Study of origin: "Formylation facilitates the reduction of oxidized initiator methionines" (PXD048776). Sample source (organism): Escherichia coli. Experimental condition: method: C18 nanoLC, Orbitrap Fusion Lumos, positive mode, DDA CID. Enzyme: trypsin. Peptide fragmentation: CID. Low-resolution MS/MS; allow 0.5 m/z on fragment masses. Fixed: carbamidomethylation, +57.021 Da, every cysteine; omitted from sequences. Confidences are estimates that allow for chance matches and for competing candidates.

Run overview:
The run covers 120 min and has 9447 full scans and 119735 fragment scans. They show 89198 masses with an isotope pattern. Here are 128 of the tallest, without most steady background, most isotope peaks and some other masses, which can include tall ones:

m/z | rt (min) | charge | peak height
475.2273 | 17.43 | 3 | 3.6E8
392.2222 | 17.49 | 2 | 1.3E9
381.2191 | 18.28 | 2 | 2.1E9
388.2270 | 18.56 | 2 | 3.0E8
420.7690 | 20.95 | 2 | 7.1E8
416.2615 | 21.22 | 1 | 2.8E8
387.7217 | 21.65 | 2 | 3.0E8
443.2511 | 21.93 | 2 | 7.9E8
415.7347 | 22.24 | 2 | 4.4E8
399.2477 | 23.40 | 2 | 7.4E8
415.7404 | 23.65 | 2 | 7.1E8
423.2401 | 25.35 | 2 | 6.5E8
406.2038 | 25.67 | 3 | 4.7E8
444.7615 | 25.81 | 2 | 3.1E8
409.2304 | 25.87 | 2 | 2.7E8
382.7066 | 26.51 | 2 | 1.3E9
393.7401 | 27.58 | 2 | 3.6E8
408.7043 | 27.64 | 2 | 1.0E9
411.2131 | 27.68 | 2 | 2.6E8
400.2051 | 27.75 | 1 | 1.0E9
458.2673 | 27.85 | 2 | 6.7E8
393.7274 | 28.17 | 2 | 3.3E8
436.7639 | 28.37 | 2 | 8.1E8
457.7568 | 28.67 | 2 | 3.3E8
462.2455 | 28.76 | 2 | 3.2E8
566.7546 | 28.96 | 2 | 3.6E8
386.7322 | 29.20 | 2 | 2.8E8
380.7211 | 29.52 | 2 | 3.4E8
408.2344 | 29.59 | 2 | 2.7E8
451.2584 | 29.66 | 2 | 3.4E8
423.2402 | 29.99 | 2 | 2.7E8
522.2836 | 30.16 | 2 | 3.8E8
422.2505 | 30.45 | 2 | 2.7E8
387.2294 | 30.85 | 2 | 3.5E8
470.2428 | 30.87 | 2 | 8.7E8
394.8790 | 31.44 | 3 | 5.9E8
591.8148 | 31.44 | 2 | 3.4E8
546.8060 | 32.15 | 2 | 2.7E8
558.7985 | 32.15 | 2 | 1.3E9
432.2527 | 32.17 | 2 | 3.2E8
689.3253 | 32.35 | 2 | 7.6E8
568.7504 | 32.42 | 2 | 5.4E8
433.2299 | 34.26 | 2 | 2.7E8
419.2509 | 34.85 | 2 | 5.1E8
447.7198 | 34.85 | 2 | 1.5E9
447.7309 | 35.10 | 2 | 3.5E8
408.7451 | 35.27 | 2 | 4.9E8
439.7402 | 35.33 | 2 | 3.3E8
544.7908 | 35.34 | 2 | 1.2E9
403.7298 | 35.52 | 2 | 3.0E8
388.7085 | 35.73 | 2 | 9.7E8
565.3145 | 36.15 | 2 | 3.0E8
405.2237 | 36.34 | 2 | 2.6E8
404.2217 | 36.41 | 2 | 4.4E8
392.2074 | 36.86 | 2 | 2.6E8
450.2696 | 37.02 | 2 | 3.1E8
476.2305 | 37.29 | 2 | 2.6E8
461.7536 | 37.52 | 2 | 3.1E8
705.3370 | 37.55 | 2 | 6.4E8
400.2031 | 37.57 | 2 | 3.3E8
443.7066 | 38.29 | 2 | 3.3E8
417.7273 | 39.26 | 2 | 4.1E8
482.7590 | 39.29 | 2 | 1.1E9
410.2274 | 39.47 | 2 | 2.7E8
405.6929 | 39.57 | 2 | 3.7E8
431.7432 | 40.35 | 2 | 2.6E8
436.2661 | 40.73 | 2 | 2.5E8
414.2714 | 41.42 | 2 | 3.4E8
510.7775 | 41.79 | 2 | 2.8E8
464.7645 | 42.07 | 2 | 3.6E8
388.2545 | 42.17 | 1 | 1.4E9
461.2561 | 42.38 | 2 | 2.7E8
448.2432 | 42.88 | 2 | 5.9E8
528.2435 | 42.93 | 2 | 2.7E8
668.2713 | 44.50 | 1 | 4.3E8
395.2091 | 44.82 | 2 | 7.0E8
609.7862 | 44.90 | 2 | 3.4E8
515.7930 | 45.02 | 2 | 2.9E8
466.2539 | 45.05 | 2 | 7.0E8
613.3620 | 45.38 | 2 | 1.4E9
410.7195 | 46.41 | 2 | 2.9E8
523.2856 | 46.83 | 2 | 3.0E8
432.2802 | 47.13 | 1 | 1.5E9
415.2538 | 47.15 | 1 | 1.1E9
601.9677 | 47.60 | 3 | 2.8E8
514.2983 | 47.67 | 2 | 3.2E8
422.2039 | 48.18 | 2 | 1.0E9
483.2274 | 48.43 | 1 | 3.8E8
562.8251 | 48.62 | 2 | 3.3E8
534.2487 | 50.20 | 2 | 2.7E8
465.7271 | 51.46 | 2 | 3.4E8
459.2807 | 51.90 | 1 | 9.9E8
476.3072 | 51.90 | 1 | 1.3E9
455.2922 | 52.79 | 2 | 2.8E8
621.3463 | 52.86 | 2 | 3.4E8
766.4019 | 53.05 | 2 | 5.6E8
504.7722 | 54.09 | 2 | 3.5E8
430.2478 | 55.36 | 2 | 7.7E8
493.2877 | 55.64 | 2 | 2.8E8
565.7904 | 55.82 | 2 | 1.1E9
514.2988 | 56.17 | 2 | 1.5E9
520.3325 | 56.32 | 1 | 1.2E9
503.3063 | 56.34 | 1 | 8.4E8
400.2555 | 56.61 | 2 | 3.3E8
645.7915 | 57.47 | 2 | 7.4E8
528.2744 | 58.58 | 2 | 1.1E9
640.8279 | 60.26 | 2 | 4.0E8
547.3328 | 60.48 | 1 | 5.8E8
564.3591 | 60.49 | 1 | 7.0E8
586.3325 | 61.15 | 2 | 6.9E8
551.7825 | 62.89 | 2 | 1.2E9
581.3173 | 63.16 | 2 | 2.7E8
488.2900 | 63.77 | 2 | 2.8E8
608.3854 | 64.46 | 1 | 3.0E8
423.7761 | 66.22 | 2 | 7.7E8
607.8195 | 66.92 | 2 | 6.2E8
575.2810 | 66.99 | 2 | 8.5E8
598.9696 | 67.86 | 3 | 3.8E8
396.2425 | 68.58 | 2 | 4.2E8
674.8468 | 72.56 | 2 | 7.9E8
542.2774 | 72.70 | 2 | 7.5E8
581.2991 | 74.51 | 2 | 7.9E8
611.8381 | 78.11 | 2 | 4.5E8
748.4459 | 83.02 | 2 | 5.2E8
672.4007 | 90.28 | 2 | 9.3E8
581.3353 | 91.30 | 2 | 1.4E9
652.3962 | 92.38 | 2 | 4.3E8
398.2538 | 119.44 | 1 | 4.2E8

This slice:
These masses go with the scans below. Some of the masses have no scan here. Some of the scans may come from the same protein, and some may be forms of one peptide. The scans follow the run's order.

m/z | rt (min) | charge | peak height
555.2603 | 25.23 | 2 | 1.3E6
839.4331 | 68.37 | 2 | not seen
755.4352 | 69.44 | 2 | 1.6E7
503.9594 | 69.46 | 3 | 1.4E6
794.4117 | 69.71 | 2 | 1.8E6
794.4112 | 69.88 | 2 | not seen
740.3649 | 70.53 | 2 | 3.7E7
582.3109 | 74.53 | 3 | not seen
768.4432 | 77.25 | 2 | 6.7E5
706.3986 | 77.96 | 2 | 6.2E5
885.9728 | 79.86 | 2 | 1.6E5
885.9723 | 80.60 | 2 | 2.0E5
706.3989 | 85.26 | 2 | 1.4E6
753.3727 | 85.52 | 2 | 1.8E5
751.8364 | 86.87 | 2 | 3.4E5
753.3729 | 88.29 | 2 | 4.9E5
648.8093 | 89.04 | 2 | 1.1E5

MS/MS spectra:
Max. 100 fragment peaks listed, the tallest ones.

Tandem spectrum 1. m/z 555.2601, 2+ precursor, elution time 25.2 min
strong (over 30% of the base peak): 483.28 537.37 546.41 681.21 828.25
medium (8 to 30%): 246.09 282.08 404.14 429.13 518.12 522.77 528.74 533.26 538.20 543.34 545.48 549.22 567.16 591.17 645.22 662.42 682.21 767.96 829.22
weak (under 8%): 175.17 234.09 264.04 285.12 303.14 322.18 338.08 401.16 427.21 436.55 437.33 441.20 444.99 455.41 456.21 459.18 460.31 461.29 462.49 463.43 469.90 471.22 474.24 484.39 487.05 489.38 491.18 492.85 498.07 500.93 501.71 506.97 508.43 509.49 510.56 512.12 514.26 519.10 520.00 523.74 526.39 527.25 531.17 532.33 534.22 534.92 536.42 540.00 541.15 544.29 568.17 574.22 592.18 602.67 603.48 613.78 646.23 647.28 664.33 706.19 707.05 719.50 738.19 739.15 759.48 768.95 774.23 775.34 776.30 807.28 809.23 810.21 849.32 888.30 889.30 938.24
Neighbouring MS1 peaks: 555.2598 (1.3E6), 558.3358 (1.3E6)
Top hit: GSHFNYTQR
Reliability: 99%
Alternatives: none found
Protein: Kdo(2)-lipid A phosphoethanolamine 7''-transferase (eptB, P37661)
Annotated peaks: 303.14 (y2+); 404.14 (y3+); 567.16 (y4+); 681.21 (y5+); 828.25 (y6+); 483.28 (y7++); 282.08 (b3+); 429.13 (b4+); 706.19 (b6+); 807.28 (b7+); 285.12 (y2-H2O+); 549.22 (y4-H2O+); 264.04 (b3-H2O+); 546.41 (prec-H2O++); 568.17 (y4+ isotope); 682.21 (y5+ isotope); 707.05 (b6+ isotope); 829.22 (y6+ isotope)

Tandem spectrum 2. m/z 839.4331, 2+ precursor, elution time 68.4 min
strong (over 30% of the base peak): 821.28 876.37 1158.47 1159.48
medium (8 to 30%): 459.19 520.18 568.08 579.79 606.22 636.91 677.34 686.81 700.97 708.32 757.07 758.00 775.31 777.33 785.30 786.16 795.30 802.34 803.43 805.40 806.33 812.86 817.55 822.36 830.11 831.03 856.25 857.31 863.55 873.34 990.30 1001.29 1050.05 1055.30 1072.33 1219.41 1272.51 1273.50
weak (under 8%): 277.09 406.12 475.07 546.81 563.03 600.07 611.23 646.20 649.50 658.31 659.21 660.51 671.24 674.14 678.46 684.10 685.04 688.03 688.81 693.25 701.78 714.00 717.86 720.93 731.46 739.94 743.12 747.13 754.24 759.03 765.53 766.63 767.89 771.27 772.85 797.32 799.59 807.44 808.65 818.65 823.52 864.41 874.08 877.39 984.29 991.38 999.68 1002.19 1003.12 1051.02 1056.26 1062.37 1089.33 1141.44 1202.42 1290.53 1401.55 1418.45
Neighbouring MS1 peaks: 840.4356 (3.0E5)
Top hit: YLENPANAQAFAQLK
Reliability: 99%
Alternatives: none found
Protein: Kdo(2)-lipid A phosphoethanolamine 7''-transferase (eptB, P37661)
Annotated peaks: 459.19 (y4+); 606.22 (y5+); 677.34 (y6+); 805.40 (y7+); 876.37 (y8+); 990.30 (y9+); 1158.47 (y11+); 579.79 (y11++); 636.91 (y12++); 277.09 (b2+); 406.12 (b3+); 520.18 (b4+); 802.34 (b7+); 873.34 (b8+); 1001.29 (b9+); 1072.33 (b10+); 1219.41 (b11+); 1290.53 (b12+); 1418.45 (b13+); 1141.44 (y11-NH3+); 600.07 (b5-NH3+); 671.24 (b6-NH3+); 785.30 (b7-NH3+); 856.25 (b8-NH3+); 984.29 (b9-NH3+); 1055.30 (b10-NH3+); 1202.42 (b11-NH3+); 1272.51 (y12+ or b12-H2O+); 678.46 (y6+ isotope); 857.31 (b8-NH3+ isotope); 877.39 (y8+ isotope); 991.38 (y9+ isotope); 1002.19 (b9+ isotope); 1056.26 (b10-NH3+ isotope); 1159.48 (y11+ isotope)

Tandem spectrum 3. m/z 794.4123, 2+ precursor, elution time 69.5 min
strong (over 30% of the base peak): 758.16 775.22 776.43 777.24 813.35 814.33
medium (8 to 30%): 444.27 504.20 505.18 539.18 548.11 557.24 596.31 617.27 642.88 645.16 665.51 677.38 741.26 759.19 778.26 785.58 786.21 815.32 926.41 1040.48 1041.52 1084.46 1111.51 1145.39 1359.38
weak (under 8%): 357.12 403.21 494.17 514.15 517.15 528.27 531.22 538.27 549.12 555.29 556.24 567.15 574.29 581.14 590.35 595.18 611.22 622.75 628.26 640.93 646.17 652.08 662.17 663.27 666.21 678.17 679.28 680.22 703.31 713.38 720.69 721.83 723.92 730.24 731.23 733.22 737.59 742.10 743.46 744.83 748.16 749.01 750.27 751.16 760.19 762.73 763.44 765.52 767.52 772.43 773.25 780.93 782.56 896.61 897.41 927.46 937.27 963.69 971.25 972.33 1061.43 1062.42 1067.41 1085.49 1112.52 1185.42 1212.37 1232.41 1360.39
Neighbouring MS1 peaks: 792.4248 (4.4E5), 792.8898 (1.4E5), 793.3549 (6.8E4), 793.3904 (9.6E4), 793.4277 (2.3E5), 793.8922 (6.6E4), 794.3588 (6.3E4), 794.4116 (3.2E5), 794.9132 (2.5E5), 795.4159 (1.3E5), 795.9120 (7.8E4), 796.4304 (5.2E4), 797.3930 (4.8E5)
Top hit: M(diox)ANQANIPVITLDR
Reliability: 85%
Alternatives: none found
Protein: Ribose import binding protein RbsB (rbsB, P02925)
Annotated peaks: 403.21 (y3+); 504.20 (y4+); 617.27 (y5+); 813.35 (y7+); 926.41 (y8+); 1040.48 (y9+); 1111.51 (y10+); 677.38 (y12++); 548.11 (b5+); 662.17 (b6+); 775.22 (b7+); 1084.46 (b10+); 1185.42 (b11+); 645.16 (b6-NH3+); 758.16 (b7-NH3+); 1067.41 (b10-NH3+); 785.58 (prec-H2O++); 505.18 (y4+ isotope); 646.17 (b6-NH3+ isotope); 814.33 (y7+ isotope); 927.46 (y8+ isotope); 1041.52 (y9+ isotope); 1085.49 (b10+ isotope); 1112.52 (y10+ isotope)

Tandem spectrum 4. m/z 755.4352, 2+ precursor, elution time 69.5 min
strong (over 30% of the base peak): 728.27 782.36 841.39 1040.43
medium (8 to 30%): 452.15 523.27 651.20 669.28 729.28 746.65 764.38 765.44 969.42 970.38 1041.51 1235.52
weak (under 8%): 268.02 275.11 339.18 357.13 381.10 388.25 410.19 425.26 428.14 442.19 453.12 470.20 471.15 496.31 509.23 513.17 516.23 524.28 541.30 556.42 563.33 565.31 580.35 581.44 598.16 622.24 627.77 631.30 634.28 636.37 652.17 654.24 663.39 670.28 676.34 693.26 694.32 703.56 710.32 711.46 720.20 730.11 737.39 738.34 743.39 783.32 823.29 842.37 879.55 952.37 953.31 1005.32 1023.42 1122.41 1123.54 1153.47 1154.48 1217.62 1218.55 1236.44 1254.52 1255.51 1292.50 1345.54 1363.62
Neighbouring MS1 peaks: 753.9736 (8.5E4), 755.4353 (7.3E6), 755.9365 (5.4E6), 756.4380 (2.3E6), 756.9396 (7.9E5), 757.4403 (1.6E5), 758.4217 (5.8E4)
Top hit: LAATIAQLPDQIGAK
Reliability: 99%
Alternatives: none found
Protein: Ribose import binding protein RbsB (rbsB, P02925)
Annotated peaks: 275.11 (y3+); 388.25 (y4+); 516.23 (y5+); 728.27 (y7+); 841.39 (y8+); 969.42 (y9+); 1040.43 (y10+); 1153.47 (y11+); 627.77 (y12++); 663.39 (y13++); 357.13 (b4+); 470.20 (b5+); 541.30 (b6+); 669.28 (b7+); 782.36 (b8+); 1122.41 (b11+); 1235.52 (b12+); 1363.62 (b14+); 952.37 (y9-NH3+); 654.24 (y13-H2O++); 339.18 (b4-H2O+); 452.15 (b5-H2O+); 523.27 (b6-H2O+); 651.20 (b7-H2O+); 764.38 (b8-H2O+); 1217.62 (b12-H2O+); 746.65 (prec-H2O++); 471.15 (b5+ isotope); 524.28 (b6-H2O+ isotope); 670.28 (b7+ isotope); 729.28 (y7+ isotope); 765.44 (b8-H2O+ isotope); 783.32 (b8+ isotope); 842.37 (y8+ isotope); 953.31 (y9-NH3+ isotope); 970.38 (y9+ isotope); 1041.51 (y10+ isotope); 1123.54 (b11+ isotope); 1154.48 (y11+ isotope); 1236.44 (b12+ isotope)

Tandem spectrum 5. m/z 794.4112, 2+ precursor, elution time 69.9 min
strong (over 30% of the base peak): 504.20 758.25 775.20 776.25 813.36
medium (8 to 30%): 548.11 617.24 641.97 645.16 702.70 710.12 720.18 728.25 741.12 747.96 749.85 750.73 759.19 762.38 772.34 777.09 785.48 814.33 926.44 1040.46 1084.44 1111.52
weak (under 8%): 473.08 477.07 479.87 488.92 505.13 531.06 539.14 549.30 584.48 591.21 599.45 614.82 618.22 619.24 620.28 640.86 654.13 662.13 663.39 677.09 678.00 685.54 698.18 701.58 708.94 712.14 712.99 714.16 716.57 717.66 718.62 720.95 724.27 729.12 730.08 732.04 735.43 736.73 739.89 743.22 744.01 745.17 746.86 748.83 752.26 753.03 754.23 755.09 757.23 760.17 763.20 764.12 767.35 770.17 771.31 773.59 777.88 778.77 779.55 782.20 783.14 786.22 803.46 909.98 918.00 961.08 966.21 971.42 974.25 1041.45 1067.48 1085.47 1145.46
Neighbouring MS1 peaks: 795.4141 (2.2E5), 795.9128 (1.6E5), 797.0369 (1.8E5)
The same precursor as scan 3 and at about the same time. Recurring here: scan 3's b7+, b10+, y4+, y5+, y7+, y8+, y9+ and y10+.
Top hit: M(diox)ANQANIPVITLDR
Reliability: 85%
Alternatives: none found
Protein: Ribose import binding protein RbsB (rbsB, P02925)
Annotated peaks: 504.20 (y4+); 617.24 (y5+); 813.36 (y7+); 926.44 (y8+); 1040.46 (y9+); 1111.52 (y10+); 477.07 (b4+); 548.11 (b5+); 662.13 (b6+); 775.20 (b7+); 971.42 (b9+); 1084.44 (b10+); 531.06 (b5-NH3+); 645.16 (b6-NH3+); 757.23 (b7-H2O+); 758.25 (b7-NH3+); 785.48 (prec-H2O++); 505.13 (y4+ isotope); 549.30 (b5+ isotope); 618.22 (y5+ isotope); 759.19 (b7-NH3+ isotope); 814.33 (y7+ isotope); 1041.45 (y9+ isotope); 1085.47 (b10+ isotope)

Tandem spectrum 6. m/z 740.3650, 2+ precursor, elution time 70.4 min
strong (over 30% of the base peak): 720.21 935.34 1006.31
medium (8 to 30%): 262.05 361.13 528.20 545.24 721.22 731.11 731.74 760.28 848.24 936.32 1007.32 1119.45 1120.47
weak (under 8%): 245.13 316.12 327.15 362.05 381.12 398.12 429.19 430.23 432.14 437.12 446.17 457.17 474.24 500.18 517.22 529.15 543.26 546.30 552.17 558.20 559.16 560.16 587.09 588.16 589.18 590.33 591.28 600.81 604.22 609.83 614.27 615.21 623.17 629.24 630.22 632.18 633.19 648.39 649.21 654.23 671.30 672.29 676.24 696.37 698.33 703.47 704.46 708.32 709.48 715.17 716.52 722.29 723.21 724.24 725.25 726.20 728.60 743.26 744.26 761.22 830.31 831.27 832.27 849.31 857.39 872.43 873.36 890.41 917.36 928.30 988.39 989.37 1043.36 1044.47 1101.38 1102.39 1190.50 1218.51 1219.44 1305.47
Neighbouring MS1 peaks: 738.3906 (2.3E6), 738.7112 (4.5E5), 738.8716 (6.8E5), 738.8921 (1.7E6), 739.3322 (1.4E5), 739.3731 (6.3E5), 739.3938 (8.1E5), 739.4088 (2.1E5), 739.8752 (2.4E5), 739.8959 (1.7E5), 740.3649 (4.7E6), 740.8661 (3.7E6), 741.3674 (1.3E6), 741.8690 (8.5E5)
Top hit: FNVLASQPADFDR
Reliability: 99%
Alternatives: none found
Protein: Ribose import binding protein RbsB (rbsB, P02925)
Annotated peaks: 437.12 (y3+); 552.17 (y4+); 623.17 (y5+); 720.21 (y6+); 848.24 (y7+); 935.34 (y8+); 1006.31 (y9+); 1119.45 (y10+); 1218.51 (y11+); 609.83 (y11++); 262.05 (b2+); 361.13 (b3+); 474.24 (b4+); 545.24 (b5+); 632.18 (b6+); 760.28 (b7+); 1043.36 (b10+); 1190.50 (b11+); 831.27 (y7-NH3+); 457.17 (b4-NH3+); 528.20 (b5-NH3+); 614.27 (b6-H2O+); 743.26 (b7-NH3+); 446.17 (a4+); 517.22 (a5+); 731.11 (prec-H2O++); 362.05 (b3+ isotope); 529.15 (b5-NH3+ isotope); 546.30 (b5+ isotope); 633.19 (b6+ isotope); 721.22 (y6+ isotope); 744.26 (b7-NH3+ isotope); 761.22 (b7+ isotope); 832.27 (y7-NH3+ isotope); 849.31 (y7+ isotope); 936.32 (y8+ isotope); 1007.32 (y9+ isotope); 1044.47 (b10+ isotope); 1120.47 (y10+ isotope); 1219.44 (y11+ isotope)

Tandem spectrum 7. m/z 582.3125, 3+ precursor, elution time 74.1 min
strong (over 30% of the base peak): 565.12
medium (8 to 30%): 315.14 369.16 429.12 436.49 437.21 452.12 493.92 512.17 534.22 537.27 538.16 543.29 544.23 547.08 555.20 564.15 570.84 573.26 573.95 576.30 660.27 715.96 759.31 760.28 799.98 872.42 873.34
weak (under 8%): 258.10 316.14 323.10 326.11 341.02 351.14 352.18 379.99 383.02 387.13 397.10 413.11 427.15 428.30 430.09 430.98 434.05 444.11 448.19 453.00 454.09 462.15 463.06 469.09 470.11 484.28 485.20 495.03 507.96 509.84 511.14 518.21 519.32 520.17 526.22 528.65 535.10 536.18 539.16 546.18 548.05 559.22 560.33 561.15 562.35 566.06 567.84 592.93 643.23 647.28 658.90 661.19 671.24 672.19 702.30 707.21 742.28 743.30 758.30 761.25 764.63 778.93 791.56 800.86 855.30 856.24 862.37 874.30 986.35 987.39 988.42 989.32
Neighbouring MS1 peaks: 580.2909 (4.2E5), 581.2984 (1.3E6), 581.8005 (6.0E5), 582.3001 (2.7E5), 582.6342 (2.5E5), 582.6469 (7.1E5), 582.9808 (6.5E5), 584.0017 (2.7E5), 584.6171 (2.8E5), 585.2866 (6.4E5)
Top hit: LGYNLVVLDSQNNPAK
Reliability: 99%
Alternatives: none found
Protein: Ribose import binding protein RbsB (rbsB, P02925)
Annotated peaks: 315.14 (y3+); 429.12 (y4+); 671.24 (y6+); 758.30 (y7+); 873.34 (y8+); 986.35 (y9+); 493.92 (y9++); 448.19 (b4+); 561.15 (b5+); 660.27 (b6+); 759.31 (b7+); 872.42 (b8+); 987.39 (b9+); 538.16 (b10++); 715.96 (b13++); 799.98 (b15++); 534.22 (y10-H2O++); 437.21 (y8++ or b8++); 543.29 (y5+ or y10++); 576.30 (prec-H2O+++); 661.19 (b6+ isotope); 760.28 (b7+ isotope); 874.30 (y8+ isotope); 988.42 (b9+ isotope)

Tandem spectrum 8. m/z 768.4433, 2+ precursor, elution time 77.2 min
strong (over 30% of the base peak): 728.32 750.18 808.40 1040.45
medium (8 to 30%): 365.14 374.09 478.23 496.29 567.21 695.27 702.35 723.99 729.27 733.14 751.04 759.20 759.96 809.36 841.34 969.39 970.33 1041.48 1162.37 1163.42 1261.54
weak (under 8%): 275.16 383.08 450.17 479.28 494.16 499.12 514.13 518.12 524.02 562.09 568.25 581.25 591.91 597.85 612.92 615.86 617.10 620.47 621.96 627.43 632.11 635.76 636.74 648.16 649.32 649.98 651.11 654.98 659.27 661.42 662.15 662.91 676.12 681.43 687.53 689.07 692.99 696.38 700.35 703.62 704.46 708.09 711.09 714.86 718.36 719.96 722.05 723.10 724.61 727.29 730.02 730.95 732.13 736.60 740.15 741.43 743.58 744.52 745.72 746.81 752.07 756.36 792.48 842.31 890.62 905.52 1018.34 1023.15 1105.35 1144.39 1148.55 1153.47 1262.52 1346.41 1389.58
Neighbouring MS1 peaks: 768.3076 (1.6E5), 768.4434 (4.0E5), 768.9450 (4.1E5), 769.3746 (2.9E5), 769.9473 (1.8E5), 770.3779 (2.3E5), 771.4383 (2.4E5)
Against scan 4, the neutral mass is about 26.02 Da heavier. Shared peaks include that scan's y3+, y7+, y8+, y9+, y10+ and y11+. Moved by the same mass: that scan's b4+ to 383.08, b5+ to 496.29, b6+ to 567.21, b7+ to 695.27, b8+ to 808.40.
Top hit: (+26)-LAATIAQLPDQIGAK
Reliability: 90%
Alternatives: none found
Protein: Ribose import binding protein RbsB (rbsB, P02925)
Annotated peaks: 275.16 (y3+); 728.32 (y7+); 841.34 (y8+); 969.39 (y9+); 1040.45 (y10+); 1153.47 (y11+); 383.08 (b4+); 496.29 (b5+); 567.21 (b6+); 695.27 (b7+); 808.40 (b8+); 905.52 (b9+); 1148.55 (b11+); 1261.54 (b12+); 1389.58 (b14+); 499.12 (y5-NH3+); 365.14 (b4-H2O+); 478.23 (b5-H2O+); 759.20 (prec-H2O++); 479.28 (b5-H2O+ isotope); 568.25 (b6+ isotope); 696.38 (b7+ isotope); 729.27 (y7+ isotope); 809.36 (b8+ isotope); 842.31 (y8+ isotope); 970.33 (y9+ isotope); 1041.48 (y10+ isotope); 1262.52 (b12+ isotope)

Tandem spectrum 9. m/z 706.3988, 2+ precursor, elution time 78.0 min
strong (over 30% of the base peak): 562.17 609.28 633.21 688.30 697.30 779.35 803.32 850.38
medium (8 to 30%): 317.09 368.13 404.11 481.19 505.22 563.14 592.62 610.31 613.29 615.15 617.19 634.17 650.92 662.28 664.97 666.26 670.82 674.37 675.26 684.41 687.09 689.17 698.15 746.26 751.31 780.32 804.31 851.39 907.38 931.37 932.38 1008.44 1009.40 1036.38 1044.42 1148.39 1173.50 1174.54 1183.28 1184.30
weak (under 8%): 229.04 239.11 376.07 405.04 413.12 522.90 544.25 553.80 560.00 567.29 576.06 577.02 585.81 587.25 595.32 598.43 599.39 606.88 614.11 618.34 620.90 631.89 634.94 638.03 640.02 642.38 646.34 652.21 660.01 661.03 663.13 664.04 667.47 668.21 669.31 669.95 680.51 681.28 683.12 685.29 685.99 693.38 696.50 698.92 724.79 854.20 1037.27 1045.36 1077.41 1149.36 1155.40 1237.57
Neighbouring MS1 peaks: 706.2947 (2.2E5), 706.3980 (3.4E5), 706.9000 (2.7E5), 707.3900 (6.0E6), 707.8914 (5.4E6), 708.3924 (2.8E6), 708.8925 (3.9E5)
Top hit: (+26)-VIELQGIAGTSAAR
Reliability: 90%
Alternatives: none found
Protein: Ribose import binding protein RbsB (rbsB, P02925)
Annotated peaks: 317.09 (y3+); 404.11 (y4+); 505.22 (y5+); 562.17 (y6+); 633.21 (y7+); 746.26 (y8+); 803.32 (y9+); 931.37 (y10+); 1044.42 (y11+); 1173.50 (y12+); 587.25 (y12++); 239.11 (b2+); 368.13 (b3+); 481.19 (b4+); 609.28 (b5+); 666.26 (b6+); 779.35 (b7+); 850.38 (b8+); 907.38 (b9+); 1008.44 (b10+); 1237.57 (b13+); 229.04 (y2-NH3+); 544.25 (y6-H2O+); 1155.40 (y12-H2O+); 1077.41 (b11-H2O+); 751.31 (a7+); 697.30 (prec-H2O++); 405.04 (y4+ isotope); 563.14 (y6+ isotope); 610.31 (b5+ isotope); 634.17 (y7+ isotope); 780.32 (b7+ isotope); 804.31 (y9+ isotope); 851.39 (b8+ isotope); 932.38 (y10+ isotope); 1009.40 (b10+ isotope); 1045.36 (y11+ isotope); 1174.54 (y12+ isotope)

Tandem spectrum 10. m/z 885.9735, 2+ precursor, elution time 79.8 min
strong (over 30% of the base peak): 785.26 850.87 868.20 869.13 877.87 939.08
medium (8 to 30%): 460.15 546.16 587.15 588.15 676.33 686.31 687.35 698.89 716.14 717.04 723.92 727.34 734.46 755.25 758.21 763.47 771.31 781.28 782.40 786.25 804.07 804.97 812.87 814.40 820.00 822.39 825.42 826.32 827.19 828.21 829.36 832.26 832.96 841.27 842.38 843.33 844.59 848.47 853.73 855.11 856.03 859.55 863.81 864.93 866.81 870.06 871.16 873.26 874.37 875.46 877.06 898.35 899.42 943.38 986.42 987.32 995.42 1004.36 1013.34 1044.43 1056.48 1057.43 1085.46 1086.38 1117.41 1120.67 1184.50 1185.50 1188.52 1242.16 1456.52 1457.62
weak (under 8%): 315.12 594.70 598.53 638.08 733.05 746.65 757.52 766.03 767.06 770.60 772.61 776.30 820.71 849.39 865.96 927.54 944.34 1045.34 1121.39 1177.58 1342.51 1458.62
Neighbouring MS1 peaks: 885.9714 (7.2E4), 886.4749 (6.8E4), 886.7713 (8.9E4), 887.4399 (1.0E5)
Top hit: (+26)-LGYNLVVLDSQNNPAK
Reliability: 35%
Alternatives: none found
Protein: Ribose import binding protein RbsB (rbsB, P02925), if the peptide is right
Annotated peaks: 315.12 (y3+); 758.21 (y7+); 873.26 (y8+); 986.42 (y9+); 1085.46 (y10+); 1184.50 (y11+); 587.15 (b5+); 686.31 (b6+); 785.26 (b7+); 898.35 (b8+); 1013.34 (b9+); 1342.51 (b12+); 1456.52 (b13+); 995.42 (b9-H2O+); 757.52 (a7+); 877.06 (prec-H2O++); 877.87 (prec-NH3++); 786.25 (b7+ isotope); 987.32 (y9+ isotope); 1457.62 (b13+ isotope)

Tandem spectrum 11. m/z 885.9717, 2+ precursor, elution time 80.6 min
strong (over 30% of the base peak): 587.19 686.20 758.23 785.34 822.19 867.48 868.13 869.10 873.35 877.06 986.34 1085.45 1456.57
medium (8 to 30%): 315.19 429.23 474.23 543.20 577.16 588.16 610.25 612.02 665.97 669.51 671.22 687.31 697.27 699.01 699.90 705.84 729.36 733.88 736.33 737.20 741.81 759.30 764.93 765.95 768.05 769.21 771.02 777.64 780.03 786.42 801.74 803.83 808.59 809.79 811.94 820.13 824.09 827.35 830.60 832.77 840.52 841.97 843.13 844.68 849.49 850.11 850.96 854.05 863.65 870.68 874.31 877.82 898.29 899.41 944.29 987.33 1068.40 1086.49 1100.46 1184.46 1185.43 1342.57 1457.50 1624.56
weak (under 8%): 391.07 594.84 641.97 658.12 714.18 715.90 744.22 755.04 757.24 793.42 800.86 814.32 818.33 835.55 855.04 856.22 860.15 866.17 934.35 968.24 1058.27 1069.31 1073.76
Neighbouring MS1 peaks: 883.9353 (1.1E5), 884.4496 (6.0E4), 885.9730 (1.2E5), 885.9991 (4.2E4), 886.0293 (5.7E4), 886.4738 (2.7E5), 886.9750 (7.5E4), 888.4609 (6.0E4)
Relative to scan 7, this peptide measures about 26.01 Da heavier. Recurring here: that scan's y3+, y4+, y6+, y7+, y8+ and y9+. Moved by the same mass: that scan's b4+ to 474.23, b5+ to 587.19, b6+ to 686.20, b7+ to 785.34, b8+ to 898.29.
Top hit: (+26)-LGYNLVVLDSQNNPAK
Reliability: 85%
Alternatives: none found
Protein: Ribose import binding protein RbsB (rbsB, P02925)
Annotated peaks: 315.19 (y3+); 429.23 (y4+); 543.20 (y5+); 671.22 (y6+); 758.23 (y7+); 873.35 (y8+); 986.34 (y9+); 1085.45 (y10+); 1184.46 (y11+); 474.23 (b4+); 587.19 (b5+); 686.20 (b6+); 785.34 (b7+); 898.29 (b8+); 1100.46 (b10+); 1342.57 (b12+); 1456.57 (b13+); 1624.56 (b15+); 856.22 (y8-NH3+); 968.24 (y9-H2O+); 1068.40 (y10-NH3+); 658.12 (a6+); 757.24 (a7+); 877.06 (prec-H2O++); 588.16 (b5+ isotope); 687.31 (b6+ isotope); 759.30 (y7+ isotope); 786.42 (b7+ isotope); 874.31 (y8+ isotope); 899.41 (b8+ isotope); 987.33 (y9+ isotope); 1069.31 (y10-NH3+ isotope); 1086.49 (y10+ isotope); 1185.43 (y11+ isotope); 1457.50 (b13+ isotope)

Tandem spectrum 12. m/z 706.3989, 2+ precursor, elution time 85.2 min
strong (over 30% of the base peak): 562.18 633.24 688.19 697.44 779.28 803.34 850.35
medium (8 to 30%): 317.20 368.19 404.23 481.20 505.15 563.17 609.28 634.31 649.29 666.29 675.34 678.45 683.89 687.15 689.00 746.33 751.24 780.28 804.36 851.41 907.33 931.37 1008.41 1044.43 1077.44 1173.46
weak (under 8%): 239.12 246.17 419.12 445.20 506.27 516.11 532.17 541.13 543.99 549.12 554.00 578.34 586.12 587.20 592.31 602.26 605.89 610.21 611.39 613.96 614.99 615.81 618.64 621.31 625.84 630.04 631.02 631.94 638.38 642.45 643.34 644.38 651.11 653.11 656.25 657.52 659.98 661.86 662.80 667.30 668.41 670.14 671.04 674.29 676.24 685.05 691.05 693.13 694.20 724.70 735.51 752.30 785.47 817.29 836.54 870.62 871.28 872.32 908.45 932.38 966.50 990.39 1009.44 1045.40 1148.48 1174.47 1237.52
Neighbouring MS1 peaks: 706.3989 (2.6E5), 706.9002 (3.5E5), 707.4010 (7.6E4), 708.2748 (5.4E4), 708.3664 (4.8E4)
Same precursor as scan 9, but 7 min later. Shared peaks include scan 9's y5+, y6+, y7+, y8+, y9+, y10+, y11+ and y12+.
Top hit: (+26)-VIELQGIAGTSAAR
Reliability: 90%
Alternatives: none found
Protein: Ribose import binding protein RbsB (rbsB, P02925)
Annotated peaks: 246.17 (y2+); 404.23 (y4+); 505.15 (y5+); 562.18 (y6+); 633.24 (y7+); 746.33 (y8+); 803.34 (y9+); 931.37 (y10+); 1044.43 (y11+); 1173.46 (y12+); 239.12 (b2+); 368.19 (b3+); 481.20 (b4+); 609.28 (b5+); 666.29 (b6+); 779.28 (b7+); 850.35 (b8+); 907.33 (b9+); 1008.41 (b10+); 1237.52 (b13+); 592.31 (b5-NH3+); 649.29 (b6-NH3+); 990.39 (b10-H2O+); 1077.44 (b11-H2O+); 1148.48 (b12-H2O+); 638.38 (a6+); 317.20 (y3+ or y7++); 697.44 (prec-H2O++); 506.27 (y5+ isotope); 563.17 (y6+ isotope); 610.21 (b5+ isotope); 634.31 (y7+ isotope); 667.30 (b6+ isotope); 780.28 (b7+ isotope); 804.36 (y9+ isotope); 851.41 (b8+ isotope); 908.45 (b9+ isotope); 932.38 (y10+ isotope); 1009.44 (b10+ isotope); 1045.40 (y11+ isotope); 1174.47 (y12+ isotope)

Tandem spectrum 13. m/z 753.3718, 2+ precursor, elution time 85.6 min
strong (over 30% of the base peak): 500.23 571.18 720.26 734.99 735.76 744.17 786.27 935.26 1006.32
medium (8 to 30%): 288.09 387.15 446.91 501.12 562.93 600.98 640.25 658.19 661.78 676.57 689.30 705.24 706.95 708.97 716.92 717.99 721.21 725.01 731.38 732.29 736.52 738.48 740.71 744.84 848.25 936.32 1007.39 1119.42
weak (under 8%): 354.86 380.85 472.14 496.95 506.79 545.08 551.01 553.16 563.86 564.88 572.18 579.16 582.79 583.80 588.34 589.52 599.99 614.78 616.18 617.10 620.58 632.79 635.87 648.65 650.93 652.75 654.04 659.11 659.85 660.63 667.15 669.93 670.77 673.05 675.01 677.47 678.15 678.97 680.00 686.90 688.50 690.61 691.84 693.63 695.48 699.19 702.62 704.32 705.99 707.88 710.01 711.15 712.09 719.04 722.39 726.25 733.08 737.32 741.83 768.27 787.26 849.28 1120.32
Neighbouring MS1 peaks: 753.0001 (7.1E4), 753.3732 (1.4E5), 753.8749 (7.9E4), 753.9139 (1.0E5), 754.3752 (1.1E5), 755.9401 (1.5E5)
Compared with scan 6, the neutral mass is about 26.01 Da heavier. Shared peaks include scan 6's y6+, y7+, y8+, y9+ and y10+. Moved by the same mass: that scan's b2+ to 288.09, b3+ to 387.15, b4+ to 500.23, b5+ to 571.18, b6+ to 658.19.
Top hit: (+26)-FNVLASQPADFDR
Reliability: 85%
Alternatives: none found
Protein: Ribose import binding protein RbsB (rbsB, P02925)
Annotated peaks: 720.26 (y6+); 848.25 (y7+); 935.26 (y8+); 1006.32 (y9+); 1119.42 (y10+); 288.09 (b2+); 387.15 (b3+); 500.23 (b4+); 571.18 (b5+); 658.19 (b6+); 786.27 (b7+); 553.16 (b5-H2O+); 640.25 (b6-H2O+); 768.27 (b7-H2O+); 472.14 (a4+); 744.17 (prec-H2O++); 501.12 (b4+ isotope); 572.18 (b5+ isotope); 659.11 (b6+ isotope); 721.21 (y6+ isotope); 787.26 (b7+ isotope); 849.28 (y7+ isotope); 1007.39 (y9+ isotope); 1120.32 (y10+ isotope)

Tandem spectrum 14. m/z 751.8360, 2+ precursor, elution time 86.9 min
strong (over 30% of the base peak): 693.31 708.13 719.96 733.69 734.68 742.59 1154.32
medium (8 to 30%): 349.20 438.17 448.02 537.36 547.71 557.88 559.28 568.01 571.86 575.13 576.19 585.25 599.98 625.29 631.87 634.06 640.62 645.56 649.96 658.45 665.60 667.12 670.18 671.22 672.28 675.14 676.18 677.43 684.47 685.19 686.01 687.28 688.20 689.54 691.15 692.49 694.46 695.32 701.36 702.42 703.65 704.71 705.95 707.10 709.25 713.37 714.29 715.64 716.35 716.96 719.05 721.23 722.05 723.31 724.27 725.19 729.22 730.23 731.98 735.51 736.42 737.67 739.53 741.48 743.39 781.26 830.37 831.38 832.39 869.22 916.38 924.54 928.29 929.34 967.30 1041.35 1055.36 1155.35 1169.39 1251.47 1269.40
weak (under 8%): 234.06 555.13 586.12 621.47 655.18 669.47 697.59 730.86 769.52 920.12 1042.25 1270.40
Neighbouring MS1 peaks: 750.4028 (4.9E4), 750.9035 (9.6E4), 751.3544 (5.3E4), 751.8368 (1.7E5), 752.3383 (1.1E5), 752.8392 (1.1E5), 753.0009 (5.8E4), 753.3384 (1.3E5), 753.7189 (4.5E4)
Top hit: GFEQLM(ox)M(ox)WVDSK
Reliability: 99%
Alternatives: none found
Protein: DNA gyrase inhibitor (sbmC, P33012)
Annotated peaks: 234.06 (y2+); 349.20 (y3+); 448.02 (y4+); 781.26 (y6+); 928.29 (y7+); 1041.35 (y8+); 1169.39 (y9+); 585.25 (y9++); 723.31 (y11++); 575.13 (b5+); 869.22 (b7+); 1055.36 (b8+); 1154.32 (b9+); 1269.40 (b10+); 742.59 (prec-H2O++); 929.34 (y7+ isotope); 1042.25 (y8+ isotope); 1155.35 (b9+ isotope); 1270.40 (b10+ isotope)

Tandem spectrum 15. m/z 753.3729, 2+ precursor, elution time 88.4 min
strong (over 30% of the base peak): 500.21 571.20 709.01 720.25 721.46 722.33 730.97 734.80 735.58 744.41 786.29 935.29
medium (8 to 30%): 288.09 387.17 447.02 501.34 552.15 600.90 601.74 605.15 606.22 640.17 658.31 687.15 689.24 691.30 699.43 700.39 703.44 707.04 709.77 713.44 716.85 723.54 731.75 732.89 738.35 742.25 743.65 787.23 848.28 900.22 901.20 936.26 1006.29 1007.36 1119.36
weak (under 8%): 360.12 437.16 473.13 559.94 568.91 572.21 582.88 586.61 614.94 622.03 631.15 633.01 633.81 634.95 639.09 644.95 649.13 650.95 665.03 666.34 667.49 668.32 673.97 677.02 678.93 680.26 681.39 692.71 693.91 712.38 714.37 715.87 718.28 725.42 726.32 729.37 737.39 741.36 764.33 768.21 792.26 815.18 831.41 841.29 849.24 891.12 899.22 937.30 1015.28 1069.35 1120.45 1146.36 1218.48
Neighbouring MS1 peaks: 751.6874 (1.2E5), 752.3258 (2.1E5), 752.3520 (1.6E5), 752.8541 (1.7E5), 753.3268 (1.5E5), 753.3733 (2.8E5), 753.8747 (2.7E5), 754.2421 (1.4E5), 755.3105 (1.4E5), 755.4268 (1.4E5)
The same precursor as scan 13, but 3 min later. Recurring here: scan 13's b5+, b6+, b7+, y6+, y7+, y8+, y9+ and y10+.
Top hit: (+26)-FNVLASQPADFDR
Reliability: 85%
Alternatives: none found
Protein: Ribose import binding protein RbsB (rbsB, P02925)
Annotated peaks: 437.16 (y3+); 552.15 (y4+); 720.25 (y6+); 848.28 (y7+); 935.29 (y8+); 1006.29 (y9+); 1119.36 (y10+); 1218.48 (y11+); 288.09 (b2+); 387.17 (b3+); 500.21 (b4+); 571.20 (b5+); 658.31 (b6+); 786.29 (b7+); 1069.35 (b10+); 605.15 (y5-H2O+); 640.17 (b6-H2O+); 768.21 (b7-H2O+); 744.41 (prec-H2O++); 501.34 (b4+ isotope); 572.21 (b5+ isotope); 787.23 (b7+ isotope); 849.24 (y7+ isotope); 936.26 (y8+ isotope); 1007.36 (y9+ isotope); 1120.45 (y10+ isotope)

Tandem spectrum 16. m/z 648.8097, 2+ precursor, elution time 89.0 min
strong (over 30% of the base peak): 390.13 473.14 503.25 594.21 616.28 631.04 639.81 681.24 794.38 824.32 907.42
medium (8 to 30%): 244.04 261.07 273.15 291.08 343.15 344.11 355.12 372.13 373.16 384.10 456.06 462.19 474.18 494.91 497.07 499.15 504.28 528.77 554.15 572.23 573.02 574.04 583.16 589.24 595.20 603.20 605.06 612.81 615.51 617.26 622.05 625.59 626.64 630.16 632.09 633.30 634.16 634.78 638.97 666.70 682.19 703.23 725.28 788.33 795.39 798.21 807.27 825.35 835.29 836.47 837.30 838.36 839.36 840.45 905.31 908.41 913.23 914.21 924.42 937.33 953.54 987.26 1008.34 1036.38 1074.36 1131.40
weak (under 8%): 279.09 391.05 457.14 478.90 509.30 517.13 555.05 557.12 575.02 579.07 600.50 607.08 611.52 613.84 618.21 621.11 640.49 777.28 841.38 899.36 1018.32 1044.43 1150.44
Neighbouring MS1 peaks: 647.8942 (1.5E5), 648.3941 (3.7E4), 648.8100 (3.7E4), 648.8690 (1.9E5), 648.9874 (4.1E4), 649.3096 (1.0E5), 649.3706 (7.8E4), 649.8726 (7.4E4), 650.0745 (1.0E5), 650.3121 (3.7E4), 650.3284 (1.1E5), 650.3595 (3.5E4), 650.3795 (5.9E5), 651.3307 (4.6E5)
Top hit: none found

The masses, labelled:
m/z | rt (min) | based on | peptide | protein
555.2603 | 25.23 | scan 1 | GSHFNYTQR | eptB
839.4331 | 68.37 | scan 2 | YLENPANAQAFAQLK | eptB
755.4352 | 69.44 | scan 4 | LAATIAQLPDQIGAK | rbsB
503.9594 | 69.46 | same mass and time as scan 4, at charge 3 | LAATIAQLPDQIGAK | rbsB
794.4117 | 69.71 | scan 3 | M(diox)ANQANIPVITLDR | rbsB
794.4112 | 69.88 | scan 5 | M(diox)ANQANIPVITLDR | rbsB
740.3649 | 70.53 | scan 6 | FNVLASQPADFDR | rbsB
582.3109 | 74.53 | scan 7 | LGYNLVVLDSQNNPAK | rbsB
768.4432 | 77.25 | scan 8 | (+26)-LAATIAQLPDQIGAK | rbsB
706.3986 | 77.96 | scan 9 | (+26)-VIELQGIAGTSAAR | rbsB
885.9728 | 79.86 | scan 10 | (+26)-LGYNLVVLDSQNNPAK (only a guess) | rbsB, if the peptide is right
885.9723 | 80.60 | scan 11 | (+26)-LGYNLVVLDSQNNPAK | rbsB
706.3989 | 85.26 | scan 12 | (+26)-VIELQGIAGTSAAR | rbsB
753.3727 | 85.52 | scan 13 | (+26)-FNVLASQPADFDR | rbsB
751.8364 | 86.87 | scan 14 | GFEQLM(ox)M(ox)WVDSK | sbmC
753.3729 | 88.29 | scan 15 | (+26)-FNVLASQPADFDR | rbsB
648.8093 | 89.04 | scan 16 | no label | -

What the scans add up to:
- Scans 1 and 2: 2 peptides of Kdo(2)-lipid A phosphoethanolamine 7''-transferase (eptB, P37661). These scans cover residues 398-406 and 500-514 of its 563 residues.
- Scans 3, 4, 5, 6, 7, 8, 9, 11, 12, 13 and 15: 5 peptides of Ribose import binding protein RbsB (rbsB, P02925). These scans cover residues 55-70, 102-115, 151-164, 179-191 and 254-268 of its 296 residues. Scan 10 may belong here too.